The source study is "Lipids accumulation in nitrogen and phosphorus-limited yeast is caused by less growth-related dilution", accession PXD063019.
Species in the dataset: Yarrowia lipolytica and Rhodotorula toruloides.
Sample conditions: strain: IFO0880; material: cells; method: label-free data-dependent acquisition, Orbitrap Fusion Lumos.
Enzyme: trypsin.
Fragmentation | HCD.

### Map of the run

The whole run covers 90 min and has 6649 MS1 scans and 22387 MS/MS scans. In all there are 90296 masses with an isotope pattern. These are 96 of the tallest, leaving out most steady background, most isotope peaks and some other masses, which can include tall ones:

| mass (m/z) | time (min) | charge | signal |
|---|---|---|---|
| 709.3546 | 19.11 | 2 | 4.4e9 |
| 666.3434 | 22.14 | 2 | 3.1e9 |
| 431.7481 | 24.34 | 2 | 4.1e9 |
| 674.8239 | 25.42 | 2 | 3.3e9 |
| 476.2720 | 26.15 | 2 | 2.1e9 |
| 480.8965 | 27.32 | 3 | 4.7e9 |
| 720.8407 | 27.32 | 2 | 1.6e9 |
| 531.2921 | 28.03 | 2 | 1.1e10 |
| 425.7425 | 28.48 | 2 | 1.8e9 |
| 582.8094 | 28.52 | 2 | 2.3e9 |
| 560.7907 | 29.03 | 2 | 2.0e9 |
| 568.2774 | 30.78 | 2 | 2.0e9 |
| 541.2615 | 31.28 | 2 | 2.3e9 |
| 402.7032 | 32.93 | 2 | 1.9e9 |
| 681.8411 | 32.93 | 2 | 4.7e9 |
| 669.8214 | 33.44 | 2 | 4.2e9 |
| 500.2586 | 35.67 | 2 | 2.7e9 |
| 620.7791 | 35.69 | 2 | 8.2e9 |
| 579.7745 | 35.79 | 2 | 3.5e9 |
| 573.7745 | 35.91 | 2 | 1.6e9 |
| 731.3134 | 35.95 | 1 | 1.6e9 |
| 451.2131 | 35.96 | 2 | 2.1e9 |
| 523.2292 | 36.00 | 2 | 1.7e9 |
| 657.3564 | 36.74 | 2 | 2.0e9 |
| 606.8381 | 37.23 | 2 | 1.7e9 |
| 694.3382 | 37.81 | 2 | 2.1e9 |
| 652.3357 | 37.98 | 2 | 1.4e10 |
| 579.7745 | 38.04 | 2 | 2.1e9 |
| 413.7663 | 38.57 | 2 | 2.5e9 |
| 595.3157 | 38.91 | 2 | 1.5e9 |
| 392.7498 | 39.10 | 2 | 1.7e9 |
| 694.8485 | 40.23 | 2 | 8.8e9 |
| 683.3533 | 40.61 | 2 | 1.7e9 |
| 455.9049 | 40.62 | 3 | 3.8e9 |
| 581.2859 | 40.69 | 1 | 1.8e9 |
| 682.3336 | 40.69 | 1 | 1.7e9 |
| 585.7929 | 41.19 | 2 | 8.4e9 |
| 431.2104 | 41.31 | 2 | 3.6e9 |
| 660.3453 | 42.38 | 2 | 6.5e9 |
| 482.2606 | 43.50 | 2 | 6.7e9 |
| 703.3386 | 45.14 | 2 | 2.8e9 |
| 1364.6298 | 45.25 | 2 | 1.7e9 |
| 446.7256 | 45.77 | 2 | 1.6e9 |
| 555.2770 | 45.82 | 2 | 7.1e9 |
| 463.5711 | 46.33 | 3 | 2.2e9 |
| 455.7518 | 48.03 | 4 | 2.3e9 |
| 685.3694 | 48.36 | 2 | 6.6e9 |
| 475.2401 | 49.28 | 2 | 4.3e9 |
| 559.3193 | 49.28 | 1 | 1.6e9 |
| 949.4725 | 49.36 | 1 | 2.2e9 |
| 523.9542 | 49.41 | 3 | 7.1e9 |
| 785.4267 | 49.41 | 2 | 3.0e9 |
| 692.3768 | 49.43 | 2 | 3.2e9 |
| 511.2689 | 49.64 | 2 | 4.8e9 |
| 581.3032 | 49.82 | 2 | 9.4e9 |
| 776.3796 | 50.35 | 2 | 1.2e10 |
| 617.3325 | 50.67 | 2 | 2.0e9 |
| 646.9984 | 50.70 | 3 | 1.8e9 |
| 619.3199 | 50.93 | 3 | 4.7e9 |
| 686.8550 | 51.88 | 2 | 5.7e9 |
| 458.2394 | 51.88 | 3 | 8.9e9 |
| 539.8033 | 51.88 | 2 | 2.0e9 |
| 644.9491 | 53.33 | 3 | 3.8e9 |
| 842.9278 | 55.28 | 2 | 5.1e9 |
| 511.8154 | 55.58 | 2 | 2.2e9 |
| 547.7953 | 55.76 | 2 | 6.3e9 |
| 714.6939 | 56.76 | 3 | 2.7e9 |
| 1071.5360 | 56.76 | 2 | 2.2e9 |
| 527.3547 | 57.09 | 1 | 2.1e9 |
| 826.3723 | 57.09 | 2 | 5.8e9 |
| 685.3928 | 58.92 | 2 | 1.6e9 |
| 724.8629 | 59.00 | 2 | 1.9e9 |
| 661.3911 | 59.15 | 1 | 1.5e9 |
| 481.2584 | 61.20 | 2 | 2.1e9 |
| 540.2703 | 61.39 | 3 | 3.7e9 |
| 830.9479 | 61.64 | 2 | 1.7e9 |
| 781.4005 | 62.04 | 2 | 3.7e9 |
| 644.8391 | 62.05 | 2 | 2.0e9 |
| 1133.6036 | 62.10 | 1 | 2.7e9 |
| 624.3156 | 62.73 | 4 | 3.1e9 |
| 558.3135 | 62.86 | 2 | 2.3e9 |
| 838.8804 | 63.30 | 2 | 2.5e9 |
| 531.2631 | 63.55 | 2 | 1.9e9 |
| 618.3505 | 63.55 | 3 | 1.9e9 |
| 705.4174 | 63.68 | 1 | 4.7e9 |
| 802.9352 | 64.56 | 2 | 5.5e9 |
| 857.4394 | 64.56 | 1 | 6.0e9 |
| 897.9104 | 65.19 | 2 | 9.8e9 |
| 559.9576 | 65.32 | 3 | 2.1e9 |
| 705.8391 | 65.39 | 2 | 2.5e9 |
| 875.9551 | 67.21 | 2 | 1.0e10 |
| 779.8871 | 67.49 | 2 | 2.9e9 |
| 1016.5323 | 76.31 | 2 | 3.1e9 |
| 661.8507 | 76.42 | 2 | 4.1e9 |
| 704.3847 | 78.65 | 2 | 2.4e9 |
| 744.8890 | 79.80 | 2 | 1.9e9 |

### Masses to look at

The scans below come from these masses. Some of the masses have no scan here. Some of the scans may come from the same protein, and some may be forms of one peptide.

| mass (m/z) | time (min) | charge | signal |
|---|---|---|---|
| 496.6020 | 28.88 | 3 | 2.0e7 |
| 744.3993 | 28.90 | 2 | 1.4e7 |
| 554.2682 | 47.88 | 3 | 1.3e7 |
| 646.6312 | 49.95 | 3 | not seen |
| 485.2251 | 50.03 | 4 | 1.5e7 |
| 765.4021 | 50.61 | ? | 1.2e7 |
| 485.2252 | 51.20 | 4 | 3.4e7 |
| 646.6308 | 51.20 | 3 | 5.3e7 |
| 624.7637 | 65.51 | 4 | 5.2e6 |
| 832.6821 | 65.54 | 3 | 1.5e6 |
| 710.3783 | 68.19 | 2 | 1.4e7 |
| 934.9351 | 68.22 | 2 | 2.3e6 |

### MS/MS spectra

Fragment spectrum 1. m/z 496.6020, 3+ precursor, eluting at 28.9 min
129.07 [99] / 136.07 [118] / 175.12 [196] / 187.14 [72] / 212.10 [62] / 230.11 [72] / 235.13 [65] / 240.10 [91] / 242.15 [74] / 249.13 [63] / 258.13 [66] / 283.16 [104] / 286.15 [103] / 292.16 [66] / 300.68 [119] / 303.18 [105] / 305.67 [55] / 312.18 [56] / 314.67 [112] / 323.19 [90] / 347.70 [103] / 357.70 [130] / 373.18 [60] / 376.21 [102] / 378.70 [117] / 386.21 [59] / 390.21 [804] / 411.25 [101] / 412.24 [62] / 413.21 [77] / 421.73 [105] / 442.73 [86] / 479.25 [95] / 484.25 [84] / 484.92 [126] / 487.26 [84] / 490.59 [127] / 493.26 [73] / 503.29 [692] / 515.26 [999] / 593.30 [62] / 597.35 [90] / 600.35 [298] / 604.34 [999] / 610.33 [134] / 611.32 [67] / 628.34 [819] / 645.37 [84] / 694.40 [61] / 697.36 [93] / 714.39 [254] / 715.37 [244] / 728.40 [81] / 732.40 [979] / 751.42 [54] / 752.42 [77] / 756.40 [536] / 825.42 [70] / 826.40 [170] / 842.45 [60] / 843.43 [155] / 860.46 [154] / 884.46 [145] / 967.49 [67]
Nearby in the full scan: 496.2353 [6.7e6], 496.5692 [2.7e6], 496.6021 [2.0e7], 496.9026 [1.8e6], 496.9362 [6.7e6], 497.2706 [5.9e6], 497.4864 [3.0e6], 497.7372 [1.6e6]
Fragment assignments:
y1 175.12
y2 303.18
y3 390.21
y4 503.29
y5 604.34
y6 732.40
y7 860.46
b2 286.15
b4 515.26
b4++ 258.13
b5 628.34
b5++ 314.67
b6 756.40
b6++ 378.70
b7 884.46
b7++ 442.73
b8++ 493.26
y3-NH3 373.18
y6-H2O 714.39
y6-NH3 715.37
y6-H2O++ 357.70
y7-H2O 842.45
y7-NH3 843.43
y7-H2O++ 421.73
b4-H2O++ 249.13
b5-H2O 610.33
b5-NH3 611.32
b5-H2O++ 305.67
b8-H2O 967.49
b8-H2O++ 484.25
a4 487.26
a5 600.35
a6 728.40
prec-H2O+++ 490.59
internal-TQ-H2O 212.10
internal-TQ 230.11
internal-QL 242.15
internal-RTQ 386.21
What it could be:
- ERTQLQQTLSQR | very strong, 99%
Source protein: Exocyst complex component Sec6-domain containing protein (AAT19DRAFT_9290, A0A2T0AJR4)
Probably mixed in: QEYDEAGPSVVHR, charge 3, m/z 496.24; its peaks: y2 312.18, y3 411.25, y5 597.35, y6 694.40, y7 751.42

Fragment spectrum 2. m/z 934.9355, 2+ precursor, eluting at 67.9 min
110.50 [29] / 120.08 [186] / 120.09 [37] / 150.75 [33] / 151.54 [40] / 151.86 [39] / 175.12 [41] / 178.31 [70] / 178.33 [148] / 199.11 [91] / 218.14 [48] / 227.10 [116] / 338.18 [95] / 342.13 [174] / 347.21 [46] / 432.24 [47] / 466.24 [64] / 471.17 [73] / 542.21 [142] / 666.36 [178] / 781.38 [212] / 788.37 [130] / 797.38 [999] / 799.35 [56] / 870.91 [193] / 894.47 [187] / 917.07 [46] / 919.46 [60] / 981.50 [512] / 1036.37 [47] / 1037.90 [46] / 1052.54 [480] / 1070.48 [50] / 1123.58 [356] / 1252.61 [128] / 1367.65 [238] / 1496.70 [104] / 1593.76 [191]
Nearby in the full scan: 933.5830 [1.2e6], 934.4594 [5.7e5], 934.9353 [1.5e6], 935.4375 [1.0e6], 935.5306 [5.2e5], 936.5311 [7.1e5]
Fragment assignments:
y1 175.12
y2 338.18
y3 466.24
y5 666.36
y6 781.38
y7 894.47
y8 981.50
y9 1052.54
y10 1123.58
y11 1252.61
y12 1367.65
y13 1496.70
y14 1593.76
y14++ 797.38
y15++ 870.91
y14-H2O++ 788.37
b11-H2O 1070.48
internal-PED 342.13
internal-PEDE 471.17
internal-PEDEA 542.21
F immonium 120.08
What it could be:
- AGFPEDEAASLDSLQYR | very strong, 99%
Source protein: BY PROTMAP: gi|472584259|gb|EMS21865.1| arylalkylamine N-acetyltransferase [Rhodosporidium toruloides NP11] gi|647394415|emb|CDR35644.1| RHTO0S01e03950g1_1 [Rhodosporidium toruloides] (FGENESH: predicted gene_10.183, A0A0K3CM13)

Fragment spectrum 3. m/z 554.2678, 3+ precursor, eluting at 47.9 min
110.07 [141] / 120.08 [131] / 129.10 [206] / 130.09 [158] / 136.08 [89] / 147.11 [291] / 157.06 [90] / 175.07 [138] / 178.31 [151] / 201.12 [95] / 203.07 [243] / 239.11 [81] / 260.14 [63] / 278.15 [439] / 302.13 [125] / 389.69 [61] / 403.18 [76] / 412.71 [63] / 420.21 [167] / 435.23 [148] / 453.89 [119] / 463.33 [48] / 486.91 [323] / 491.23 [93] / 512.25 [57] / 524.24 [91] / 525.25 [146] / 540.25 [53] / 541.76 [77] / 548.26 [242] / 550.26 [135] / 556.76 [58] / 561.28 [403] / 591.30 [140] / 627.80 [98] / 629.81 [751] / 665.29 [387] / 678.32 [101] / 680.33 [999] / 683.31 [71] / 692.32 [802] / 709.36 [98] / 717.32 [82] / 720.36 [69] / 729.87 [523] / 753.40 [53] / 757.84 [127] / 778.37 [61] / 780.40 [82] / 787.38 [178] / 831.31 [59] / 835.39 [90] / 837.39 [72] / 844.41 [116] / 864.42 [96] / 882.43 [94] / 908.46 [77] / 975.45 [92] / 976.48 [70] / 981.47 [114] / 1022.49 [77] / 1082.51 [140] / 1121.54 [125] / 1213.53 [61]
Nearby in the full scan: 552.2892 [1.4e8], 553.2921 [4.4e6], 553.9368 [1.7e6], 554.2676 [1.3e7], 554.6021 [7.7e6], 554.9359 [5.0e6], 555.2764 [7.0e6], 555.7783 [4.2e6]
Fragment assignments:
y1 147.11
y2 278.15
y6 837.39
y9 1121.54
y9++ 561.28
y10++ 629.81
y11++ 680.33
y11+++ 453.89
y12++ 729.87
y12+++ 486.91
y13++ 787.38
y13+++ 525.25
b2 203.07
b3 302.13
b4 403.18
b8++ 412.71
b11++ 627.80
b12++ 692.32
b13++ 757.84
y1-H2O 129.10
y1-NH3 130.09
y2-H2O 260.14
y13-H2O++ 778.37
b12-H2O++ 683.31
a2 175.07
prec-H2O+++ 548.26
internal-VT 201.12
internal-TH 239.11
H immonium 110.07
F immonium 120.08
What it could be:
- SDVTHGARPWFEMK | very strong, 99%
Source protein: BY PROTMAP: gi|472584259|gb|EMS21865.1| arylalkylamine N-acetyltransferase [Rhodosporidium toruloides NP11] gi|647394415|emb|CDR35644.1| RHTO0S01e03950g1_1 [Rhodosporidium toruloides] (FGENESH: predicted gene_10.183, A0A0K3CM13)

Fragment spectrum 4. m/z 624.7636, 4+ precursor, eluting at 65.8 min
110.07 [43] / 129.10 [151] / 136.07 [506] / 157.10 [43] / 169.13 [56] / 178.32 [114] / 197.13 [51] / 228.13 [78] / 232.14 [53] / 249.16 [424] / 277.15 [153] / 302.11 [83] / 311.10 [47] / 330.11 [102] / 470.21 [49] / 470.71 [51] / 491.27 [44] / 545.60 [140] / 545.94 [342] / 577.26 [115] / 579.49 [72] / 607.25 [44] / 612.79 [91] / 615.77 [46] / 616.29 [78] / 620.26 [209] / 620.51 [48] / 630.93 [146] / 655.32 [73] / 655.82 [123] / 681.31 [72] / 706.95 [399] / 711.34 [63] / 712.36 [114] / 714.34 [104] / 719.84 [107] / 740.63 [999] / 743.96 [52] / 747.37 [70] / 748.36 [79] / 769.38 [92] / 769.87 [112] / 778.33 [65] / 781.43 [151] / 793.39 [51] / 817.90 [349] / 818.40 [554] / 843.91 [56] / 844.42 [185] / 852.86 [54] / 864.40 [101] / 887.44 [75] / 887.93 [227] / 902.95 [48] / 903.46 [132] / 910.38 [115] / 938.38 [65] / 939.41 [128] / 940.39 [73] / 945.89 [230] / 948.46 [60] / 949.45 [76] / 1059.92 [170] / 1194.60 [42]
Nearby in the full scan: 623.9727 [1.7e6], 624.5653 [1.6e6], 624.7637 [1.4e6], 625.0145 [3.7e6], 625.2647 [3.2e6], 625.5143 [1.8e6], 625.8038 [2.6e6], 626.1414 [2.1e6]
Fragment assignments:
y2 232.14
y5 577.26
y11++ 612.79
y12++ 681.31
y14++ 852.86
y15++ 910.38
y15+++ 607.25
y16++ 945.89
y16+++ 630.93
y17++ 1059.92
y17+++ 706.95
y18+++ 740.63
y19+++ 778.33
b2 277.15
y8-H2O 939.41
y8-NH3 940.39
y8-H2O++ 470.21
a2 249.16
prec-H2O++++ 620.26
prec-NH3++++ 620.51
internal-TC(+125.05)-CO 302.11
internal-TC(+125.05) 330.11
H immonium 110.07
Y immonium 136.07
y8-H2O++ isotope 470.71
What it could be:
- YLTC(+125.05)ADC(+125.05)DHGPLGWHDTEGR | very strong, 99%
Source protein: BY PROTMAP: gi|472584259|gb|EMS21865.1| arylalkylamine N-acetyltransferase [Rhodosporidium toruloides NP11] gi|647394415|emb|CDR35644.1| RHTO0S01e03950g1_1 [Rhodosporidium toruloides] (FGENESH: predicted gene_10.183, A0A0K3CM13)

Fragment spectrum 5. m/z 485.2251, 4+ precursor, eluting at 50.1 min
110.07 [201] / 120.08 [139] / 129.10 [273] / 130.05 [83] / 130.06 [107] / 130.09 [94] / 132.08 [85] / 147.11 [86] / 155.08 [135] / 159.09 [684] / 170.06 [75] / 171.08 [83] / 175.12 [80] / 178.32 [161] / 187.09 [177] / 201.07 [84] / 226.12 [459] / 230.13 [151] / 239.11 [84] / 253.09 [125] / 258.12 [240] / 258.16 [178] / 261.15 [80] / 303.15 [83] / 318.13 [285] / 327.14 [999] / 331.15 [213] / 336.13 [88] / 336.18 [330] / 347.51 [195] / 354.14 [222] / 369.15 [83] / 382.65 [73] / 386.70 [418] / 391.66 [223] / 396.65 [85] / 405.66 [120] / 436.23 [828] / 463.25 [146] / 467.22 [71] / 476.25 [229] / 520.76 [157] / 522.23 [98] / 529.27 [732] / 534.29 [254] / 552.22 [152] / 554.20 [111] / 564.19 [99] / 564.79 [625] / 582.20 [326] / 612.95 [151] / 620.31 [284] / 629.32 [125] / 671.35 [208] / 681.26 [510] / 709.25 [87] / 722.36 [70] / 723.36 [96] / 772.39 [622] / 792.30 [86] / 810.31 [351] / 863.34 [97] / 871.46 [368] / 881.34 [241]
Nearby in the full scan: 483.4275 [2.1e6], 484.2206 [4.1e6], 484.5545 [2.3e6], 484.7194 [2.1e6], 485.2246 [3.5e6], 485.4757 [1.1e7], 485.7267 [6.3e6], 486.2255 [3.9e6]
Fragment assignments:
y1 147.11
y2 261.15
y4 463.25
y5 534.29
y6 671.35
y6++ 336.18
y7 772.39
y7++ 386.70
y8 871.46
y8++ 436.23
y9++ 529.27
y10++ 564.79
y11++ 629.32
y15+++ 612.95
b3 354.14
b4 582.20
b5 681.26
b6 810.31
b6++ 405.66
b7 881.34
y1-H2O 129.10
y1-NH3 130.09
y9-NH3++ 520.76
y11-H2O++ 620.31
b3-H2O 336.13
b4-H2O 564.19
b6-H2O 792.30
b6-H2O++ 396.65
b7-H2O 863.34
a4 554.20
internal-AW-CO 230.13
internal-TH 239.11
internal-DH 253.09
internal-AW 258.12
H immonium 110.07
W immonium 159.09
What it could be:
- TDHC(+125.05)VEAWVTHATTNK | very strong, 99%
Source protein: Mitochondrial genome maintenance protein MGM101 (AAT19DRAFT_12508, A0A2T0AGH4)

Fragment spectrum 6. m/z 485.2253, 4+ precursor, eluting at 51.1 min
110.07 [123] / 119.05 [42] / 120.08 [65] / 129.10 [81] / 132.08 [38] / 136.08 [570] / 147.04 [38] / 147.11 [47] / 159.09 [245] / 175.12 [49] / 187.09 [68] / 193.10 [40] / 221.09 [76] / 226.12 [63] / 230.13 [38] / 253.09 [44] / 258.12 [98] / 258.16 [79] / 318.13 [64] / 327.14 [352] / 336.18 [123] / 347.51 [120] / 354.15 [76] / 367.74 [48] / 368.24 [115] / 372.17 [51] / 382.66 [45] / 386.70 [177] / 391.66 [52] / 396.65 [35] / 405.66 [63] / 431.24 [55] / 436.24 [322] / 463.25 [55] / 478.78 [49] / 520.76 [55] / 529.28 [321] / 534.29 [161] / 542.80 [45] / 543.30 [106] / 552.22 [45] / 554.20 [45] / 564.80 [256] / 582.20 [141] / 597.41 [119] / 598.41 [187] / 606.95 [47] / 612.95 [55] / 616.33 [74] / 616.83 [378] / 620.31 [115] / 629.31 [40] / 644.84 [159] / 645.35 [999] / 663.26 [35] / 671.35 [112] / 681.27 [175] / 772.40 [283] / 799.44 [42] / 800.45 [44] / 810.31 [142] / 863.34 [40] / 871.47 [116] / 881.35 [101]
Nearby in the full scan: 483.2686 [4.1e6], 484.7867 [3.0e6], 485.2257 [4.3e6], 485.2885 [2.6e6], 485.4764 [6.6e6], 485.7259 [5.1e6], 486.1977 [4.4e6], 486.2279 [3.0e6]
The same precursor as scan 5. The peaks in common include scan 5's y7, y7++, y8, y8++, y9++, y10++, y11++ and y15+++.
Fragment assignments:
y1 147.11
y4 463.25
y5 534.29
y6 671.35
y6++ 336.18
y7 772.40
y7++ 386.70
y8 871.47
y8++ 436.24
y9++ 529.28
y10++ 564.80
y11++ 629.31
y15+++ 612.95
b4 582.20
b5 681.27
b6 810.31
b6++ 405.66
b7 881.35
y1-H2O 129.10
y9-NH3++ 520.76
y11-H2O++ 620.31
b5-H2O 663.26
b6-H2O++ 396.65
b7-H2O 863.34
a4 554.20
internal-AW-CO 230.13
internal-DH 253.09
internal-AW 258.12
H immonium 110.07
W immonium 159.09
What it could be:
- TDHC(+125.05)VEAWVTHATTNK | very strong, 99%
Source protein: Mitochondrial genome maintenance protein MGM101 (AAT19DRAFT_12508, A0A2T0AGH4)

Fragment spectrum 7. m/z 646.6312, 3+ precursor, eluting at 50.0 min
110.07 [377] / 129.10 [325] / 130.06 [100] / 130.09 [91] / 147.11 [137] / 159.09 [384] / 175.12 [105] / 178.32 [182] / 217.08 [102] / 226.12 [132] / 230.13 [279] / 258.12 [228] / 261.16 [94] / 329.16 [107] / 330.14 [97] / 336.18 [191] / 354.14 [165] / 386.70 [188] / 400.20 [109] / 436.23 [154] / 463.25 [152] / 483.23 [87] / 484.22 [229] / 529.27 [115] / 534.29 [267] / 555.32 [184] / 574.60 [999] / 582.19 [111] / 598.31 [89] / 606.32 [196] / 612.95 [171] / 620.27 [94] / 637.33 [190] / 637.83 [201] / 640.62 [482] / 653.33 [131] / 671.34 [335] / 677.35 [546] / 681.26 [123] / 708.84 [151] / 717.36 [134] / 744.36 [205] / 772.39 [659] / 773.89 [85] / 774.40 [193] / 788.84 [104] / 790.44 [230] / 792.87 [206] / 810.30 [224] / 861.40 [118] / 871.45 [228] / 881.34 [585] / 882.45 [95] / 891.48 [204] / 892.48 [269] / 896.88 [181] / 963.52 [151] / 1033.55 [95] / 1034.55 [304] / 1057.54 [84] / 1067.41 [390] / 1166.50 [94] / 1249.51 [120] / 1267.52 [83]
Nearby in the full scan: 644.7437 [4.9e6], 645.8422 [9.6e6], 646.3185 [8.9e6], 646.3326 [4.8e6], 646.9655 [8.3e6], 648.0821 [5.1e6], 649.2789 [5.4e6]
The same neutral mass as scan 6, at another charge. Shared peaks include that scan's y5, y6, y6++, y7, y7++, y8, y8++ and y9++.
Fragment assignments:
y1 147.11
y2 261.16
y4 463.25
y5 534.29
y6 671.34
y6++ 336.18
y7 772.39
y7++ 386.70
y8 871.45
y8++ 436.23
y9 1057.54
y9++ 529.27
y13++ 792.87
y14++ 861.40
y14+++ 574.60
b2 217.08
b3 354.14
b4 582.19
b5 681.26
b6 810.30
b7 881.34
b8 1067.41
b9 1166.50
b10 1267.52
b13++ 788.84
y1-H2O 129.10
y1-NH3 130.09
y6-H2O 653.33
b10-H2O 1249.51
prec-H2O+++ 640.62
internal-AW-CO 230.13
internal-AW 258.12
H immonium 110.07
W immonium 159.09
What it could be:
- TDHC(+125.05)VEAWVTHATTNK | very strong, 99%
Source protein: Mitochondrial genome maintenance protein MGM101 (AAT19DRAFT_12508, A0A2T0AGH4)

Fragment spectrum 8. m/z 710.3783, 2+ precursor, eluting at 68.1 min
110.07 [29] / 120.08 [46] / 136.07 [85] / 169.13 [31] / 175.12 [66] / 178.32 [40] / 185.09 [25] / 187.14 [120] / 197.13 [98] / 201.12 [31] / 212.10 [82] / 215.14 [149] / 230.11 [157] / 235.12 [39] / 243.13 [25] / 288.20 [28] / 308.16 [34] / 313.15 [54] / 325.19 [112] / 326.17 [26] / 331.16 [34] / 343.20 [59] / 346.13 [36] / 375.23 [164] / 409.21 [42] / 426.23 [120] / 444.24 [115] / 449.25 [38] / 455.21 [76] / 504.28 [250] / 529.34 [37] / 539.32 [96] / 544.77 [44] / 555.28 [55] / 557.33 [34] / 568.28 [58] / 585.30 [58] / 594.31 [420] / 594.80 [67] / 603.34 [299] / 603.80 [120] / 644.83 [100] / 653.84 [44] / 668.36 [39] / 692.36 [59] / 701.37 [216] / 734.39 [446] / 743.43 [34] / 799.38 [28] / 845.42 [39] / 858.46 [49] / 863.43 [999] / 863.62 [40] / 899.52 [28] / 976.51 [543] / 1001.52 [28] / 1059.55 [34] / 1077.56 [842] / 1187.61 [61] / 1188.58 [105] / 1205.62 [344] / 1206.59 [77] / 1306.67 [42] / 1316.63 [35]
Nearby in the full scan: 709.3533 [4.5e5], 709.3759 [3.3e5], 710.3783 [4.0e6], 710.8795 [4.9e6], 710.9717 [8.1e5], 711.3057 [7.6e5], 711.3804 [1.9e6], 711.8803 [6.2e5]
Fragment assignments:
y1 175.12
y2 288.20
y3 375.23
y4 504.28
y5 603.34
y6 734.39
y7 863.43
y8 976.51
y9 1077.56
y10 1205.62
y11 1306.67
y11++ 653.84
b2 215.14
b3 343.20
b4 444.24
b5 557.33
y7-H2O 845.42
y9-H2O 1059.55
y10-H2O 1187.61
y10-NH3 1188.58
y10-H2O++ 594.31
y10-NH3++ 594.80
y11-H2O++ 644.83
b2-H2O 197.13
b3-H2O 325.19
b3-NH3 326.17
b4-H2O 426.23
b5-H2O 539.32
b6-H2O 668.36
a2 187.14
a5 529.34
prec-H2O++ 701.37
internal-SL 201.12
internal-TQ-H2O 212.10
internal-TQ 230.11
internal-LE 243.13
internal-TQT-H2O 313.15
internal-TQT 331.16
What it could be:
- LTQTLEMVESLR | very strong, 99%
Source protein: Exocyst complex component Sec6-domain containing protein (AAT19DRAFT_9290, A0A2T0AJR4)

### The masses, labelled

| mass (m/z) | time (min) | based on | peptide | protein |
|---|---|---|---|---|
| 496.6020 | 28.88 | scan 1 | ERTQLQQTLSQR | Exocyst complex component Sec6-domain containing protein (A0A2T0AJR4) |
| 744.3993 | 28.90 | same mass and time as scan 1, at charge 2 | ERTQLQQTLSQR | Exocyst complex component Sec6-domain containing protein (A0A2T0AJR4) |
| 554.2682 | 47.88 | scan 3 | SDVTHGARPWFEMK | BY PROTMAP: gi|472584259|gb|EMS21865.1| arylalkylamine N-acetyltransferase [Rhodosporidium toruloides NP11] gi|647394415|emb|CDR35644.1| RHTO0S01e03950g1_1 [Rhodosporidium toruloides] (A0A0K3CM13) |
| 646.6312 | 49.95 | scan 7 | TDHC(+125.05)VEAWVTHATTNK | Mitochondrial genome maintenance protein MGM101 (A0A2T0AGH4) |
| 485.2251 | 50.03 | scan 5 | TDHC(+125.05)VEAWVTHATTNK | Mitochondrial genome maintenance protein MGM101 (A0A2T0AGH4) |
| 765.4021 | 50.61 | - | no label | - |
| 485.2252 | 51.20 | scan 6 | TDHC(+125.05)VEAWVTHATTNK | Mitochondrial genome maintenance protein MGM101 (A0A2T0AGH4) |
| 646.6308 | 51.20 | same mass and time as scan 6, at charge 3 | TDHC(+125.05)VEAWVTHATTNK | Mitochondrial genome maintenance protein MGM101 (A0A2T0AGH4) |
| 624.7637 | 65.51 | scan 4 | YLTC(+125.05)ADC(+125.05)DHGPLGWHDTEGR | BY PROTMAP: gi|472584259|gb|EMS21865.1| arylalkylamine N-acetyltransferase [Rhodosporidium toruloides NP11] gi|647394415|emb|CDR35644.1| RHTO0S01e03950g1_1 [Rhodosporidium toruloides] (A0A0K3CM13) |
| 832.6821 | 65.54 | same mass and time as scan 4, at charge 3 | YLTC(+125.05)ADC(+125.05)DHGPLGWHDTEGR | BY PROTMAP: gi|472584259|gb|EMS21865.1| arylalkylamine N-acetyltransferase [Rhodosporidium toruloides NP11] gi|647394415|emb|CDR35644.1| RHTO0S01e03950g1_1 [Rhodosporidium toruloides] (A0A0K3CM13) |
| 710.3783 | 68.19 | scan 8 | LTQTLEMVESLR | Exocyst complex component Sec6-domain containing protein (A0A2T0AJR4) |
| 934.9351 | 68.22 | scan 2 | AGFPEDEAASLDSLQYR | BY PROTMAP: gi|472584259|gb|EMS21865.1| arylalkylamine N-acetyltransferase [Rhodosporidium toruloides NP11] gi|647394415|emb|CDR35644.1| RHTO0S01e03950g1_1 [Rhodosporidium toruloides] (A0A0K3CM13) |

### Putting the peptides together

- Scans 1 and 8: 2 peptides of Exocyst complex component Sec6-domain containing protein (AAT19DRAFT_9290, A0A2T0AJR4). These scans cover residues 39-50 and 109-120 of its 779 residues.
- Scans 2, 3 and 4: 3 peptides of BY PROTMAP: gi|472584259|gb|EMS21865.1| arylalkylamine N-acetyltransferase [Rhodosporidium toruloides NP11] gi|647394415|emb|CDR35644.1| RHTO0S01e03950g1_1 [Rhodosporidium toruloides] (FGENESH: predicted gene_10.183, A0A0K3CM13). These scans cover residues 22-38, 146-159 and 296-315 of its 356 residues.